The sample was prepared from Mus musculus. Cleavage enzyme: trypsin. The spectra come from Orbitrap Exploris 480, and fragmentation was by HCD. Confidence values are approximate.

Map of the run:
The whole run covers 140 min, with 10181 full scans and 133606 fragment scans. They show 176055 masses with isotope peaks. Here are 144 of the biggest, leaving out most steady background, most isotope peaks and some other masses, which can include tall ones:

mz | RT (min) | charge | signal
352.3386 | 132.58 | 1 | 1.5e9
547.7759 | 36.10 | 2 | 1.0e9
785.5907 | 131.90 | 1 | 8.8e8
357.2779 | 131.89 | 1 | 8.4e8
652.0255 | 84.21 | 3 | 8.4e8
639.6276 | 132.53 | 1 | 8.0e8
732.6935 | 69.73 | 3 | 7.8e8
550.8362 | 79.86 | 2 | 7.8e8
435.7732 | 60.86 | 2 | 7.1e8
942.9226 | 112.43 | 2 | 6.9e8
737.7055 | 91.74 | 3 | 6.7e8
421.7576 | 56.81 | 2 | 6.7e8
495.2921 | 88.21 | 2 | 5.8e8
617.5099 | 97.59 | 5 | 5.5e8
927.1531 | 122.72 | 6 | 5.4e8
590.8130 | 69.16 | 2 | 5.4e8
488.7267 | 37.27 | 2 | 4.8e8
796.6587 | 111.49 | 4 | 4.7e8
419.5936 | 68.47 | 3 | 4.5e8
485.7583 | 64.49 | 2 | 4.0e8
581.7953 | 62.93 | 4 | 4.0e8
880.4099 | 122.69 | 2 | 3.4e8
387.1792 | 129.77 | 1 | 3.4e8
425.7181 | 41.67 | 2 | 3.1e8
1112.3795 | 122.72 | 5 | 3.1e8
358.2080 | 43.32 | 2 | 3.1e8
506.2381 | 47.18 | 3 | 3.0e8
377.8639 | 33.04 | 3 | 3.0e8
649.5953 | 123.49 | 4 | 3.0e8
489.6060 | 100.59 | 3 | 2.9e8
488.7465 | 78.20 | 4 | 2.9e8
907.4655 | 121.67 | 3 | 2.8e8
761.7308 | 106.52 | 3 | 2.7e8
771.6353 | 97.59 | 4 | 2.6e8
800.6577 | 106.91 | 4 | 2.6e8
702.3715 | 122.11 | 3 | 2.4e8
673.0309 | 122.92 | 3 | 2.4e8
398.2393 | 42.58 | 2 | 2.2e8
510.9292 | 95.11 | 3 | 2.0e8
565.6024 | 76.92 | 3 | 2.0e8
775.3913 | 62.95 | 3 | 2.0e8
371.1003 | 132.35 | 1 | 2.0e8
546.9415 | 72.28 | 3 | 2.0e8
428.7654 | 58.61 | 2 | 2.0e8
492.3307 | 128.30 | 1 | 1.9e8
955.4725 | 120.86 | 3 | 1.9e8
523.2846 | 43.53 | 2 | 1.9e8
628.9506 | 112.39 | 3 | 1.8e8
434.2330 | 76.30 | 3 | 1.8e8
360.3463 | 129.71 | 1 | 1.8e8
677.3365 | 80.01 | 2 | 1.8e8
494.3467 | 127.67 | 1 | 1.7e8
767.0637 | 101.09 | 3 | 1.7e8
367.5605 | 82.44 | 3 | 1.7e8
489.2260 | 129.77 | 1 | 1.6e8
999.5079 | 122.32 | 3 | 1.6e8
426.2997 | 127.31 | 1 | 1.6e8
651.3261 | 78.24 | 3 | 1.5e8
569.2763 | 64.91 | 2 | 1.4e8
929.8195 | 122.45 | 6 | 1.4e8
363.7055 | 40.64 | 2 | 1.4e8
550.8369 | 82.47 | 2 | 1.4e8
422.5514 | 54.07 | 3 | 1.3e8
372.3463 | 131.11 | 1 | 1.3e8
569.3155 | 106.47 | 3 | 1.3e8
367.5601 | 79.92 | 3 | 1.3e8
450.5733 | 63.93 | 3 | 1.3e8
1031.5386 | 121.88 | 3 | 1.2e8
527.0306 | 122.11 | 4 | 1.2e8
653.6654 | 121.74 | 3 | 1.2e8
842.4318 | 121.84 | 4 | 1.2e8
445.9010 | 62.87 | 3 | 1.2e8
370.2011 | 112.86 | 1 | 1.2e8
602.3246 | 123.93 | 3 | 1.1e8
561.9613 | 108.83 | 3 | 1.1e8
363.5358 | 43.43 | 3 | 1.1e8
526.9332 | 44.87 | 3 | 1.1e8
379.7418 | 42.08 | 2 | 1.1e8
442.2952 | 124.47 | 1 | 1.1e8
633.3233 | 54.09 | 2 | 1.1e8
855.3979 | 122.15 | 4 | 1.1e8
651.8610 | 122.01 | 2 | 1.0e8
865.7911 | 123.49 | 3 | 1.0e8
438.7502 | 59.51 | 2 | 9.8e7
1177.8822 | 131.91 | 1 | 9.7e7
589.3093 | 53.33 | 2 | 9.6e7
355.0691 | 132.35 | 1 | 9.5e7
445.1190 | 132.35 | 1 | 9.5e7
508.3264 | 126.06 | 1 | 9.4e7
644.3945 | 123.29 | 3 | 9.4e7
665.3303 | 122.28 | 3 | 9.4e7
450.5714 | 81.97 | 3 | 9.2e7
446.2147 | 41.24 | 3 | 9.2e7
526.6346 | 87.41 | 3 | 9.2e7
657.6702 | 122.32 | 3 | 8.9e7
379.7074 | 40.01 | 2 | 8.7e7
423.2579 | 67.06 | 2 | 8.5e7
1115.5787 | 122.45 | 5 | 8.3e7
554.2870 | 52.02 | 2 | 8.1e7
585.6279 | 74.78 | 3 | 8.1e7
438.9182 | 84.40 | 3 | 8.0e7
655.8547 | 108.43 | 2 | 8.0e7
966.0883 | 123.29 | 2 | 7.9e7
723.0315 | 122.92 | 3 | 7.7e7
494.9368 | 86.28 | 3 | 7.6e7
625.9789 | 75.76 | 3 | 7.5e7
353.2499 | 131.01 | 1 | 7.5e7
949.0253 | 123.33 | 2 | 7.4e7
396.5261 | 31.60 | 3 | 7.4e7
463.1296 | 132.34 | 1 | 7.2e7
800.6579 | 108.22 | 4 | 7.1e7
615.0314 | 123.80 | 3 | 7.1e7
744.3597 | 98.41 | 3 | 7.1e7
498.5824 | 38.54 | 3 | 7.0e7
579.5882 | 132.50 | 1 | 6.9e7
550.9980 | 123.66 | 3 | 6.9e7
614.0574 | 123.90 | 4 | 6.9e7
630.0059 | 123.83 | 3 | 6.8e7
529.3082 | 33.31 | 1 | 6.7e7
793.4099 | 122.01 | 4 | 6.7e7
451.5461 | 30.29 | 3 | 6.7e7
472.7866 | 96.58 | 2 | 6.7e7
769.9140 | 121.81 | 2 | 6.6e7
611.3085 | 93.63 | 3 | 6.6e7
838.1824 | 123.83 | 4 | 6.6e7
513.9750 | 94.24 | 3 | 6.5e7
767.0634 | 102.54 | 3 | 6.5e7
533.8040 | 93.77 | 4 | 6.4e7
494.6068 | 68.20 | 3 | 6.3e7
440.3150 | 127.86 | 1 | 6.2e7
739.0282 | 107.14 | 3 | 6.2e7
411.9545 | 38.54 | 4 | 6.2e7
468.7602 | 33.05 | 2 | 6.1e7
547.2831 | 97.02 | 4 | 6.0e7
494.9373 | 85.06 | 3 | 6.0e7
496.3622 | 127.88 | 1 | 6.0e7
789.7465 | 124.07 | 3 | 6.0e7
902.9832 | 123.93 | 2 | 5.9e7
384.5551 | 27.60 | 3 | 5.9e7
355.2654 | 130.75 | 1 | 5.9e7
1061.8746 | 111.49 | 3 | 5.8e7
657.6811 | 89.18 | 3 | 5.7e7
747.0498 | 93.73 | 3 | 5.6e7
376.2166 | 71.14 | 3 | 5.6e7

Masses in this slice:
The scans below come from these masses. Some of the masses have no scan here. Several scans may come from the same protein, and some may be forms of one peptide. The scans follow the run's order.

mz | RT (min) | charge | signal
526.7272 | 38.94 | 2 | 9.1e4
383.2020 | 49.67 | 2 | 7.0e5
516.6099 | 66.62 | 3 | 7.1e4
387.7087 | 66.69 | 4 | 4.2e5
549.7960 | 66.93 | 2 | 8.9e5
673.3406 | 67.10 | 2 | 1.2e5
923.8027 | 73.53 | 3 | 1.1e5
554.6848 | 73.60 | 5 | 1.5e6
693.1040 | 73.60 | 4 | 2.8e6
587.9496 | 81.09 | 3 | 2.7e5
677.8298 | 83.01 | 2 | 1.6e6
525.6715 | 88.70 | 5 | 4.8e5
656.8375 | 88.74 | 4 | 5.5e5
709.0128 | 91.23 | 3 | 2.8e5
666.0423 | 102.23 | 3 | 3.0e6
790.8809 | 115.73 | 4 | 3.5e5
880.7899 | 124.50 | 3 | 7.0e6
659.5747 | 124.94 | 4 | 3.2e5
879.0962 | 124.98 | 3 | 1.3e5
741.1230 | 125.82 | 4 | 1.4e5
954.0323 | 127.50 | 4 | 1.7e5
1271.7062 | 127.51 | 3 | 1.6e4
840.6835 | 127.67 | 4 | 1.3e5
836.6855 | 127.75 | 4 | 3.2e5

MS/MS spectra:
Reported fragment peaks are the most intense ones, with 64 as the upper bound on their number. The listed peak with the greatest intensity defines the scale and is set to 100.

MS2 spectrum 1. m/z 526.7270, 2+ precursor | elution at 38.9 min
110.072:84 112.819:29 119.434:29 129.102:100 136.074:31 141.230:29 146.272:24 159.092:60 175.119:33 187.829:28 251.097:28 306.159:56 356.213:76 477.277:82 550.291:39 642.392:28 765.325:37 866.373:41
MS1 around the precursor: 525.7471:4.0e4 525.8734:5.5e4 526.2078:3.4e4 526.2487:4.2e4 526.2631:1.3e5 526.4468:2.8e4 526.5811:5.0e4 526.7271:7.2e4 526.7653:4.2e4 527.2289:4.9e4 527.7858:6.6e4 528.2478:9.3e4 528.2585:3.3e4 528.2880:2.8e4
Potential peptides:
1. WTQDTDMR | secure, 98%
Fragment matches: 159.092 immonium W | 175.119 y1 | 306.159 y2 | 765.325 y6 | 866.373 y7

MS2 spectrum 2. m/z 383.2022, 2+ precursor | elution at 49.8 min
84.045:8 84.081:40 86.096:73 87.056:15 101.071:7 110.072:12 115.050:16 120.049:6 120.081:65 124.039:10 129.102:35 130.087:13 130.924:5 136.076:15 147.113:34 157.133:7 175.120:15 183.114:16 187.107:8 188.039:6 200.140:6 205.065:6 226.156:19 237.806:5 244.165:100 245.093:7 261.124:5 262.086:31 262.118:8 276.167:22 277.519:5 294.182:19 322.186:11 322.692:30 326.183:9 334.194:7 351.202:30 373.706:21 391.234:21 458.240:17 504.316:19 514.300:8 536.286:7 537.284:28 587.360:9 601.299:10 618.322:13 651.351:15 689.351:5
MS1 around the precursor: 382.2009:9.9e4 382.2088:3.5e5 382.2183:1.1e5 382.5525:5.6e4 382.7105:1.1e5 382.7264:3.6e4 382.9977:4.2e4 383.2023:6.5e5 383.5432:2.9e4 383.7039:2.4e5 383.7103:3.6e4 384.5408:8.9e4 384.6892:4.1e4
Potential peptides:
1. GGM[+15.9949]LFPK | secure, 99%
Fragment matches: 84.081 immonium K-NH3 | 86.096 immonium L/I | 87.056 a2 | 115.050 b2 | 120.081 immonium F | 129.102 y1-H2O | 130.087 y1-NH3 | 147.113 y1 | 205.065 GM[+15.9949] internal | 226.156 y2-H2O | 244.165 y2 | 261.124 M[+15.9949]L internal | 262.086 b3 | 294.182 y5-CH4SO^2 | 326.183 y5^2 | 351.202 precursor-CH4SO^2 | 391.234 y3 | 458.240 b5-CH4SO | 504.316 y4 | 587.360 y5-CH4SO | 651.351 y5

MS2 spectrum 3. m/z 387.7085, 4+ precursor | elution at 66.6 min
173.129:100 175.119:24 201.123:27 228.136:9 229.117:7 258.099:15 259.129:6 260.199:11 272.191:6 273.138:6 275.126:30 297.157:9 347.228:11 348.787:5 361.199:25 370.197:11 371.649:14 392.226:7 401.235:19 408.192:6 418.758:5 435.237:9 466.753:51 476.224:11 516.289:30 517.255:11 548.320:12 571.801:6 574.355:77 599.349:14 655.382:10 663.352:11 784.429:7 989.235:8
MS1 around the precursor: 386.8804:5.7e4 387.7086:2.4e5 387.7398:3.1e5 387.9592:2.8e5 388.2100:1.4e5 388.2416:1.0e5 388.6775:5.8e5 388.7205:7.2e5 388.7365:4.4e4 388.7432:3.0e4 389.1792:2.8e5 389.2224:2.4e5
Potential peptides:
1. HHLEVMEELVRR | secure, 99%
Fragment matches: 175.119 y1 | 259.129 b4^2 | 272.191 y4^2 | 275.126 b2 | 370.197 b3-H2O | 392.226 y6-H2O^2 | 401.235 y6^2 | 466.753 y7^2 | 516.289 y8^2 | 517.255 b4 | 571.801 y9-H2O^2 | 655.382 y5-NH3 | 784.429 y6-NH3

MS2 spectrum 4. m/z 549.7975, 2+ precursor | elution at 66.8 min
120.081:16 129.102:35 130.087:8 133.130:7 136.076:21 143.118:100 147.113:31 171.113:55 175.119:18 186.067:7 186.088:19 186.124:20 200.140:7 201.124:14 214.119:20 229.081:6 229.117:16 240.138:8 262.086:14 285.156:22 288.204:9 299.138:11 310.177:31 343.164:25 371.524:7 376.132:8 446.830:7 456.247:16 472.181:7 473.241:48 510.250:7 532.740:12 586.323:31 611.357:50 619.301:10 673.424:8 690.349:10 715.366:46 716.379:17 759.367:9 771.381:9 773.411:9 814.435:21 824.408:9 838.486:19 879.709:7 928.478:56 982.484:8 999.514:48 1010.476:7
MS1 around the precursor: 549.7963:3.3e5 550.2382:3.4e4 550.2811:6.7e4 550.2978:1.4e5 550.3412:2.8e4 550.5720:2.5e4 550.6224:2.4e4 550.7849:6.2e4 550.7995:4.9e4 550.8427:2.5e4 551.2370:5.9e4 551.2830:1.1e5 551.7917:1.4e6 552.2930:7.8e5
Potential peptides:
1. VANVELYYK | secure, 99%
Fragment matches: 129.102 y1-H2O | 130.087 y1-NH3 | 136.076 immonium Y | 143.118 a2 | 147.113 y1 | 171.113 b2 | 186.088 AN internal | 186.124 NV-CO internal | 201.124 VE-CO internal | 214.119 NV internal | 229.117 VE internal | 285.156 b3 | 310.177 y2 | 343.164 NVE internal | 456.247 NVEL internal | 473.241 y3 | 586.323 y4 | 715.366 y5 | 814.435 y6 | 928.478 y7 | 982.484 y8-NH3 | 999.514 y8

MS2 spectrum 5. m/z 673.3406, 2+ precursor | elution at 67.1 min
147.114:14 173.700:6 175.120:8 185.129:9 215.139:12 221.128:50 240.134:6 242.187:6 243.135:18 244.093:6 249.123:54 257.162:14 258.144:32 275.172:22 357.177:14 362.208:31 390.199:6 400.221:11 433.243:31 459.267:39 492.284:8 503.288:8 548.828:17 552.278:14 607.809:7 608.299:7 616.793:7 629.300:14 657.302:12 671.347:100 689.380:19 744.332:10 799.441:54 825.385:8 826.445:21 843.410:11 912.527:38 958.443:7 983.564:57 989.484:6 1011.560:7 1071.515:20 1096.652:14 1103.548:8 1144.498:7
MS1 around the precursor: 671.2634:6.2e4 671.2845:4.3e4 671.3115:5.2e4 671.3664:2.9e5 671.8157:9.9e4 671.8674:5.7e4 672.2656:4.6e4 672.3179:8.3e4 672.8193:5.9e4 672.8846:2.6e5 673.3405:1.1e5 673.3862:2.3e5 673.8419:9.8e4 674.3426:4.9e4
Potential peptides:
1. LENYHSVLDQK | secure, 99%
Fragment matches: 147.114 y1 | 215.139 a2 | 243.135 b2 | 257.162 y2-H2O | 258.144 y2-NH3 | 275.172 y2 | 357.177 b3 | 390.199 y3 | 503.288 y4 | 552.278 y9^2 | 616.793 y10^2 | 657.302 b5 | 689.380 y6 | 744.332 b6 | 825.385 b7-H2O | 826.445 y7 | 843.410 b7 | 1071.515 b9 | 1103.548 y9

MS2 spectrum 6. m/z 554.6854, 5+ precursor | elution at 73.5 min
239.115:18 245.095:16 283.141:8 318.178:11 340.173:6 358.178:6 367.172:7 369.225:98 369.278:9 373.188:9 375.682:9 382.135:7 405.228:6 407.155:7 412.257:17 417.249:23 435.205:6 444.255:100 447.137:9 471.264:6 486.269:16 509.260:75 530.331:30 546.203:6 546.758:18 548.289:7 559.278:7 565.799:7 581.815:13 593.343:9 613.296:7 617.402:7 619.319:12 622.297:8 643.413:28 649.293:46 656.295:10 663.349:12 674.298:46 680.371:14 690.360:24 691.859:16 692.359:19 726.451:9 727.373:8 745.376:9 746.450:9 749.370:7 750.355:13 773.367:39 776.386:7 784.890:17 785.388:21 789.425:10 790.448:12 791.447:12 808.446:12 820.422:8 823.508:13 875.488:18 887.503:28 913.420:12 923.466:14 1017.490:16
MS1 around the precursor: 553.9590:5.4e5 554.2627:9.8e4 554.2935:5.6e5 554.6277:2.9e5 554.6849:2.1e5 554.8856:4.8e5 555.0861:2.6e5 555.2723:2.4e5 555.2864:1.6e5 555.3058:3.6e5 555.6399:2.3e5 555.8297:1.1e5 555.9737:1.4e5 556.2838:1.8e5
Potential peptides:
1. THQKPIIQSEYGADAIPGIHEDPPR | secure, 99%
Fragment matches: 239.115 b2 | 367.172 b3 | 369.225 y3 | 375.682 y6^2 | 382.135 HED internal | 405.228 PGIH internal | 407.155 YGAD internal | 509.260 y9^2 | 565.799 y10^2 | 581.815 b10^2 | 613.296 y5 | 649.293 PGIHED internal | 663.349 b11^2 | 691.859 b12^2 | 692.359 b12^2 13C | 727.373 b13^2 | 750.355 y6 | 784.890 b14^2 | 785.388 b14^2 13C

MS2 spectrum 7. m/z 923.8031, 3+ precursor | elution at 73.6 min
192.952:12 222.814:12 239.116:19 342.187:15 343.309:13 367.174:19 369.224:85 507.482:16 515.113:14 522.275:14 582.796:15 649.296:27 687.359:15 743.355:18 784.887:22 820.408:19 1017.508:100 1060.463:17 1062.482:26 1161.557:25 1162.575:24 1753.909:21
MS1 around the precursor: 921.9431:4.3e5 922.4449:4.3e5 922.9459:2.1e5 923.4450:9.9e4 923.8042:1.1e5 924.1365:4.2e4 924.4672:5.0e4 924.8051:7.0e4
Same neutral mass as scan 6, in a different charge state and at about the same time. Shared peaks include scan 6's b2, b3, b14^2 and y3.
Potential peptides:
1. THQKPIIQSEYGADAIPGIHEDPPR | probable, 90%
Fragment matches: 239.116 b2 | 367.174 b3 | 369.224 y3 | 649.296 PGIHED internal | 784.887 b14^2 | 820.408 b15^2 | 1017.508 y9

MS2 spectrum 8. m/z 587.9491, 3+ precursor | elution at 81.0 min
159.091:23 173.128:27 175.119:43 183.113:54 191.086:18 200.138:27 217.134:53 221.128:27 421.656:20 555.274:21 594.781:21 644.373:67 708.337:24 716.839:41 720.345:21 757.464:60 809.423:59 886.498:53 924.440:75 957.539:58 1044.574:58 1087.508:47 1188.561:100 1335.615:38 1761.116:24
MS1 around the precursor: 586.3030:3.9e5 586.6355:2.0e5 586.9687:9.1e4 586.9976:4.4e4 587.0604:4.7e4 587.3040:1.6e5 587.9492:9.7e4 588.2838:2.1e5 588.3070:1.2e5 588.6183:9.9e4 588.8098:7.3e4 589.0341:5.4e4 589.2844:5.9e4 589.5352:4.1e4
Potential peptides:
1. VTEPFTYDFEETKR | secure, 99%
Fragment matches: 173.128 a2 | 175.119 y1 | 183.113 b2-H2O | 594.781 y9^2 | 708.337 y11-NH3^2 | 716.839 y11^2 | 809.423 y6 | 924.440 y7 | 1087.508 y8 | 1188.561 y9 | 1335.615 y10
Probably mixed in: MSAEINEIIR, 2+, precursor 588.31. Ions: 644.373 y5 | 757.464 y6 | 886.498 y7 | 957.539 y8 | 1044.574 y9

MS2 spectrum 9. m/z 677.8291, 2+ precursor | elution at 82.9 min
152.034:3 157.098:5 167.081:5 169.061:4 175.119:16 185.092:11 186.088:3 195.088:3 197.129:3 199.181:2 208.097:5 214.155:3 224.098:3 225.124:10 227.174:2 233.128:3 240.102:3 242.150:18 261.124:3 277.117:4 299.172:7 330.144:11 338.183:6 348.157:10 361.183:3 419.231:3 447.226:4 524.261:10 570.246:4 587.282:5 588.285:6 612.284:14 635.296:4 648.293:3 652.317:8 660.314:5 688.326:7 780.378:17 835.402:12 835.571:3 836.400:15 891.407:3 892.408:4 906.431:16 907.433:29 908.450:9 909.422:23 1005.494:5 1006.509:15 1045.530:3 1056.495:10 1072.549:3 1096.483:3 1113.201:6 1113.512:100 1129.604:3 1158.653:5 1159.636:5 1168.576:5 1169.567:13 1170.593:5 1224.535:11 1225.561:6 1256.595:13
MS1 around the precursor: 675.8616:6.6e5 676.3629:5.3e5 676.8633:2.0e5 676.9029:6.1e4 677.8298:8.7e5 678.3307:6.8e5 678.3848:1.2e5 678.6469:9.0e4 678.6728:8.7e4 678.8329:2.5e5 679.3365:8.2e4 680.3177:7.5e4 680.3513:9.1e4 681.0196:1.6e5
Potential peptides:
1. LQGFEQQWYR | secure, 99%
Fragment matches: 175.119 y1 | 186.088 QG internal | 214.155 a2 | 225.124 b2-NH3 | 242.150 b2 | 277.117 FE internal | 299.172 b3 | 338.183 y2 | 524.261 y3 | 612.284 y9-H2O^2 | 635.296 y4-NH3 | 652.317 y4 | 780.378 y5 | 891.407 y6-H2O | 909.422 y6 | 1056.495 y7 | 1096.483 y8-NH3 | 1113.512 y8 | 1224.535 y9-NH3

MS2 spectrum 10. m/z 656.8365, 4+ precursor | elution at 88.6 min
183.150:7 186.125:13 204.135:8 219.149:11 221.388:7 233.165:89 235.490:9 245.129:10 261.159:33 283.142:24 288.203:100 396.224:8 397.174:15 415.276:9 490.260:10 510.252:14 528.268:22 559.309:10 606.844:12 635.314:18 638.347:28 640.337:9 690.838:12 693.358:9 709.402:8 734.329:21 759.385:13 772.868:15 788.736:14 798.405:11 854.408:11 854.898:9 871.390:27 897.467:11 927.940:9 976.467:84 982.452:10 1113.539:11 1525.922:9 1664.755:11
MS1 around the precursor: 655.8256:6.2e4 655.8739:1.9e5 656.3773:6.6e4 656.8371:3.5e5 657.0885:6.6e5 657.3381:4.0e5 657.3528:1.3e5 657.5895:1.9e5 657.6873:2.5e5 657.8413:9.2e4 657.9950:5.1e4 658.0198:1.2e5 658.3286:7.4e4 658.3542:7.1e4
Potential peptides:
1. FLINGKPFYFQGVNKHEDSDIR | secure, 99%
Fragment matches: 186.125 GK internal | 233.165 a2 | 245.129 PF internal | 261.159 b2 | 288.203 y2 | 490.260 y4 | 635.314 y11^2 | 690.838 y12-NH3^2 | 734.329 y6 | 772.868 y13^2 | 788.736 y20^3 | 854.408 y14^2 | 871.390 y7 | 927.940 y15^2 | 976.467 y16^2 | 982.452 y8-NH3 | 1113.539 y9

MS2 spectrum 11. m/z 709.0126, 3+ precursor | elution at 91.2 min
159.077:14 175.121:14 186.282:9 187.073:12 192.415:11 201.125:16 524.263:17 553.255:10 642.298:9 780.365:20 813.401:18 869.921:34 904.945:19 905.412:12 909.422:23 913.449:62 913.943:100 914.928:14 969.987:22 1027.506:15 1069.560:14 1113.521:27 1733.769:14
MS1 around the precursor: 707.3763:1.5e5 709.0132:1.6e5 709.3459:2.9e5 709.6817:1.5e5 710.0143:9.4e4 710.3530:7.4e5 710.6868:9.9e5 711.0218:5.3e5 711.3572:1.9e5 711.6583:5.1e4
Compared with scan 9, this peptide measures about 770.37 Da heavier. The peaks in common include that scan's y1, y3, y5, y6 and y8. Moved by the same mass: that scan's b3 to 1069.560 (b10 here).
Potential peptides:
1. ADLSNNRLQGFEQQWYR | secure, 99%
Fragment matches: 159.077 a2 | 175.121 y1 | 187.073 b2 | 201.125 LS internal | 524.263 y3 | 780.365 y5 | 869.921 y13^2 | 904.945 y14-NH3^2 | 909.422 y6 | 913.449 y14^2 | 913.943 y14^2 13C | 969.987 y15^2 | 1027.506 y16^2 | 1069.560 b10 | 1113.521 y8

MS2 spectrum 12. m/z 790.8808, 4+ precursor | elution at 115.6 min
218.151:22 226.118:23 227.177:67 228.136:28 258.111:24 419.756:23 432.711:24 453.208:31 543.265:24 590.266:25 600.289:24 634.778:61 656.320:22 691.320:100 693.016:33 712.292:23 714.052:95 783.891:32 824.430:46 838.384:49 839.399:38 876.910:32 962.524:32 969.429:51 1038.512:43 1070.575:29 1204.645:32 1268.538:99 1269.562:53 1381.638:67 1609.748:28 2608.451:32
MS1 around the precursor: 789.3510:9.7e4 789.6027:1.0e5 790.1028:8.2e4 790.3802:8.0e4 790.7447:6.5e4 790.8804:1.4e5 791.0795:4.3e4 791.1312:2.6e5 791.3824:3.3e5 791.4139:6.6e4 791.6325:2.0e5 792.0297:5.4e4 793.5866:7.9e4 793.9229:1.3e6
Potential peptides:
1. LLEM[+15.9949]NLM[+15.9949]HAPQVADAILGNQMFTHYDR | probable, 90%
Fragment matches: 226.118 PQ internal | 227.177 b2 | 228.136 NL internal | 258.111 ADA internal | 453.208 y3 | 543.265 b9^2 | 590.266 y4 | 634.778 y10^2 | 691.320 y5 | 838.384 y6 | 969.429 y7 | 1038.512 y18^2 | 1268.538 y10 | 1381.638 y11

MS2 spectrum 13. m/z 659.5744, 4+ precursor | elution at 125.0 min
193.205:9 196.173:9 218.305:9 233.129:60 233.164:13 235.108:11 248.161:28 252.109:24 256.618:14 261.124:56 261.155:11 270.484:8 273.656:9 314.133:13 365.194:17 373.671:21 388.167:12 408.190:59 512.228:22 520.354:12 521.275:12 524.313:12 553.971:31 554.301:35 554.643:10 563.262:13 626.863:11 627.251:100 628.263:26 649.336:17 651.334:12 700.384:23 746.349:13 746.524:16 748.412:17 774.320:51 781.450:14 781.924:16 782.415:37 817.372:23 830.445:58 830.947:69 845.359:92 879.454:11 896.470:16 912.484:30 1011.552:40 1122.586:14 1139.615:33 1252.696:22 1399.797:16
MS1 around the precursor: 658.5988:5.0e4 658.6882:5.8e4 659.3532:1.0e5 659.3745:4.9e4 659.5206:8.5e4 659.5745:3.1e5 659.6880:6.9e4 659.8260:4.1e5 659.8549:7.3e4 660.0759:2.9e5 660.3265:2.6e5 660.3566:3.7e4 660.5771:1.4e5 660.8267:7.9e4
Potential peptides:
1. HNIM[+15.9949]DFAMPYFIQVMKEYLTK | secure, 99%
Fragment matches: 233.129 PY-CO internal | 248.161 y2 | 252.109 b2 | 256.618 b4^2 | 261.124 PY internal | 261.155 y6^3 | 314.133 b5^2 | 365.194 b3 | 408.190 PYF internal | 512.228 b4 | 521.275 PYFI internal | 524.313 y4 | 553.971 y13^3 | 554.301 y13^3 13C | 563.262 b5-CH4SO | 626.863 y10^2 | 627.251 b5 | 649.336 PYFIQ internal | 700.384 y11^2 | 774.320 b6 | 781.450 y6 | 781.924 y12^2 | 817.372 a7 | 830.445 y13^2 | 830.947 y13^2 13C | 845.359 b7 | 912.484 y7 | 1011.552 y8 | 1122.586 y9-NH3 | 1139.615 y9 | 1252.696 y10

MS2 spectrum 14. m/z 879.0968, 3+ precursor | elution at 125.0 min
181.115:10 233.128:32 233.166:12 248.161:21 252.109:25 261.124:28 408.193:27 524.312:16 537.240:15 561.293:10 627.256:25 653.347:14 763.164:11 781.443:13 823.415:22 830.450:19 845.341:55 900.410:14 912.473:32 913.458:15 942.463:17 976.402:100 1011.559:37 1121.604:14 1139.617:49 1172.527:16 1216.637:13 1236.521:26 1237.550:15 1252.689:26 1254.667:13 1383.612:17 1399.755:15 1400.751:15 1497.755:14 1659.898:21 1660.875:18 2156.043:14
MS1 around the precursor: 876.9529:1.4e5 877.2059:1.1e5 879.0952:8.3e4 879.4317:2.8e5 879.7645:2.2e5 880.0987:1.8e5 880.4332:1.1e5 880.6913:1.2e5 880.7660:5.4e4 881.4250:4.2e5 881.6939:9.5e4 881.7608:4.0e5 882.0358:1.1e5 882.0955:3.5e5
The same neutral mass as scan 13, in a different charge state and at about the same time. The peaks in common include that scan's y2, y4, y6, y7, y8, y9, y10 and y13^2.
Potential peptides:
1. HNIM[+15.9949]DFAMPYFIQVMKEYLTK | secure, 98%
Fragment matches: 233.128 PY-CO internal | 248.161 y2 | 252.109 b2 | 261.124 PY internal | 408.193 PYF internal | 524.312 y4 | 537.240 b9^2 | 627.256 b5 | 653.347 y5 | 781.443 y6 | 830.450 y13^2 | 912.473 y7 | 976.402 b8 | 1011.559 y8 | 1121.604 y9-H2O | 1139.617 y9 | 1172.527 b10-CH4SO | 1236.521 b10 | 1252.689 y10 | 1383.612 b11 | 1399.755 y11 | 1400.751 y11 13C | 1659.898 y13

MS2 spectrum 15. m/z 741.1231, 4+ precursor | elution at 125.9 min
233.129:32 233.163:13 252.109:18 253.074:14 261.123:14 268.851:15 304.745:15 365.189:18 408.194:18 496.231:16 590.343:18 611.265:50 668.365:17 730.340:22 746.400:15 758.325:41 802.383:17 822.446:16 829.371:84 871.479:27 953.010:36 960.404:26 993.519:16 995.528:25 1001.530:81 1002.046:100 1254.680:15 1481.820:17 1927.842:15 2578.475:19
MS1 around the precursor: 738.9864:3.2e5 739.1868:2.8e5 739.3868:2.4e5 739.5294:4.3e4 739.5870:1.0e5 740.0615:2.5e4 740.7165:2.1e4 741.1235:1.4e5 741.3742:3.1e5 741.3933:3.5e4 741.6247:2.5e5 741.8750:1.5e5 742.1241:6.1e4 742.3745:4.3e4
Potential peptides:
1. HNIMDFAMPYFIQVMKEYLTKVDK | secure, 99%
Fragment matches: 233.129 PY-CO internal | 252.109 b2 | 261.123 PY internal | 365.189 b3 | 496.231 b4 | 590.343 y5 | 611.265 b5 | 668.365 y11-H2O^2 | 758.325 b6 | 829.371 b7 | 871.479 y14^2 | 953.010 y15^2 | 960.404 b8 | 995.528 y8 | 1001.530 y16^2 | 1254.680 y10 | 1481.820 y12

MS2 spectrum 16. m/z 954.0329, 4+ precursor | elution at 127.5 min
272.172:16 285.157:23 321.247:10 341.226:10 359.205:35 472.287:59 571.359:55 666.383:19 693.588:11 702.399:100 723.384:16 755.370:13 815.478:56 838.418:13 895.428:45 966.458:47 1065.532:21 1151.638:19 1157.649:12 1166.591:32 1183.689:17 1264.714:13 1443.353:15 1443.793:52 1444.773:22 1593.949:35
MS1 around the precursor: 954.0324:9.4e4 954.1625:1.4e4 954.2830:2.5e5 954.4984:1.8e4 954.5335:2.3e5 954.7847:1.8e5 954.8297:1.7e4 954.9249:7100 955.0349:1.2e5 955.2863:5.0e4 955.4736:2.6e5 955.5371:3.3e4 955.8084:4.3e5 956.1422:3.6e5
Potential peptides:
1. VANVELYYKAIQFYLEFKPLLLNDLLMVLSPR | probable, 90%
Fragment matches: 272.172 y2 | 285.157 b3 | 359.205 y3 | 472.287 y4 | 571.359 y5 | 666.383 PLLLND internal | 702.399 y6 | 815.478 y7 | 1157.649 y10 | 1264.714 b11 | 1593.949 y14

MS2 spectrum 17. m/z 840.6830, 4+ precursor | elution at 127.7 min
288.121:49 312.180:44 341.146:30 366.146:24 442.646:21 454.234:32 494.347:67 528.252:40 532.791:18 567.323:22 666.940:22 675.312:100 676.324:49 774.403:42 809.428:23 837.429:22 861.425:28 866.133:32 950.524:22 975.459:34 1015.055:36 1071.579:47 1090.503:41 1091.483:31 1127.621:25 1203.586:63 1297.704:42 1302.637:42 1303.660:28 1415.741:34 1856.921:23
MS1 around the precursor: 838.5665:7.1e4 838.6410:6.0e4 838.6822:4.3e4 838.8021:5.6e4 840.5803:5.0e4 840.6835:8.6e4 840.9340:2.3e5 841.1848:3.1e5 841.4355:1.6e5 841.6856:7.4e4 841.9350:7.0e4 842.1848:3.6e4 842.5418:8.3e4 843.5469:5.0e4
Potential peptides:
1. AFM[+15.9949]TADLPNELIELLEKIVLDNSVFSEHR | probable, 90%
Fragment matches: 288.121 TAD internal | 312.180 y2 | 341.146 PNE internal | 366.146 b3 | 454.234 LPNE internal | 528.252 y4 | 675.312 y5 | 774.403 y6 | 861.425 y7 | 975.459 y8 | 1090.503 y9 | 1127.621 y19^2 | 1203.586 y10 | 1297.704 y22^2 | 1302.637 y11 | 1415.741 y12

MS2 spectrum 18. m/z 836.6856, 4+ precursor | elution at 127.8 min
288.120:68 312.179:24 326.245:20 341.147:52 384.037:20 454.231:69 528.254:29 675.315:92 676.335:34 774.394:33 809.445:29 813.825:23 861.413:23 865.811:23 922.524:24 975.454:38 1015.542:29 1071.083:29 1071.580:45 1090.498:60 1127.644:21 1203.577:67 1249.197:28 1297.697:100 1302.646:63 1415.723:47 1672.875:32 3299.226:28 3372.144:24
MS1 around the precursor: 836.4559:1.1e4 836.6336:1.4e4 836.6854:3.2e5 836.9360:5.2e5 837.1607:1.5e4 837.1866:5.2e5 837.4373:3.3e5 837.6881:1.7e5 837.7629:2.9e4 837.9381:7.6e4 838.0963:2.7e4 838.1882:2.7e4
Compared with scan 17, the neutral mass is about 15.99 Da lighter. Recurring here: scan 17's y4, y5, y6, y7, y8, y11, y12 and y22^2.
Potential peptides:
1. AFMTADLPNELIELLEKIVLDNSVFSEHR | secure, 99%
Fragment matches: 288.120 TAD internal | 312.179 y2 | 326.245 IVL internal | 341.147 PNE internal | 454.231 LPNE internal | 528.254 y4 | 675.315 y5 | 774.394 y6 | 861.413 y7 | 975.454 y8 | 1071.083 b19^2 | 1071.580 b19^2 13C | 1090.498 b10 | 1127.644 b20^2 | 1203.577 b11 | 1297.697 y22^2 | 1302.646 y11 | 1415.723 y12 | 1672.875 y14

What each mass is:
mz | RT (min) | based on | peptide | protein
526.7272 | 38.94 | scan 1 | WTQDTDMR | Gusb
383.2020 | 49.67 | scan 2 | GGM[+15.9949]LFPK | Gusb
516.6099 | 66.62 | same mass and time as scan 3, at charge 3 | HHLEVMEELVRR | Gusb
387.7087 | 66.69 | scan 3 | HHLEVMEELVRR | Gusb
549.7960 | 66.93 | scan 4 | VANVELYYK | Cltc
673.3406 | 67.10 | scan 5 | LENYHSVLDQK | Gusb
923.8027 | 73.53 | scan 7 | THQKPIIQSEYGADAIPGIHEDPPR | Gusb
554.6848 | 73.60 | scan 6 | THQKPIIQSEYGADAIPGIHEDPPR | Gusb
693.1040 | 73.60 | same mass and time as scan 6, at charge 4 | THQKPIIQSEYGADAIPGIHEDPPR | Gusb
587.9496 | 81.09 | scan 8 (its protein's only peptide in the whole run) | VTEPFTYDFEETKR | Ifi203 (rests on one peptide)
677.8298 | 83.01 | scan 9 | LQGFEQQWYR | Gusb
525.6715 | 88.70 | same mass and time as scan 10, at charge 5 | FLINGKPFYFQGVNKHEDSDIR | Gusb
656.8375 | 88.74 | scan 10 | FLINGKPFYFQGVNKHEDSDIR | Gusb
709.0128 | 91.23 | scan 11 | ADLSNNRLQGFEQQWYR | Gusb
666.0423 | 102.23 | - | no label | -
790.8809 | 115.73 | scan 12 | LLEM[+15.9949]NLM[+15.9949]HAPQVADAILGNQMFTHYDR | Cltc
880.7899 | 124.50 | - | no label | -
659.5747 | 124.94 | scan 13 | HNIM[+15.9949]DFAMPYFIQVMKEYLTK | Cltc
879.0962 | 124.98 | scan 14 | HNIM[+15.9949]DFAMPYFIQVMKEYLTK | Cltc
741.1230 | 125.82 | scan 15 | HNIMDFAMPYFIQVMKEYLTKVDK | Cltc
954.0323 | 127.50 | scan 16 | VANVELYYKAIQFYLEFKPLLLNDLLMVLSPR | Cltc
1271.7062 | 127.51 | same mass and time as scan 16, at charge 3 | VANVELYYKAIQFYLEFKPLLLNDLLMVLSPR | Cltc
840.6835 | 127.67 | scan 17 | AFM[+15.9949]TADLPNELIELLEKIVLDNSVFSEHR | Cltc
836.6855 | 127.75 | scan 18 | AFMTADLPNELIELLEKIVLDNSVFSEHR | Cltc

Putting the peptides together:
- Scans 1, 2, 3, 5, 6, 7, 9, 10 and 11: 8 peptides of Beta-glucuronidase (Gusb, P12265). These scans cover residues 25-31, 49-65, 111-118, 332-353, 421-432, 527-551 and 562-572 of its 648 residues.
- Scans 4, 12, 13, 14, 15, 16, 17 and 18: 6 peptides of Clathrin heavy chain 1 (Cltc, Q68FD5). These scans cover residues 584-610, 994-1022, 1398-1429 and 1589-1612 of its 1675 residues.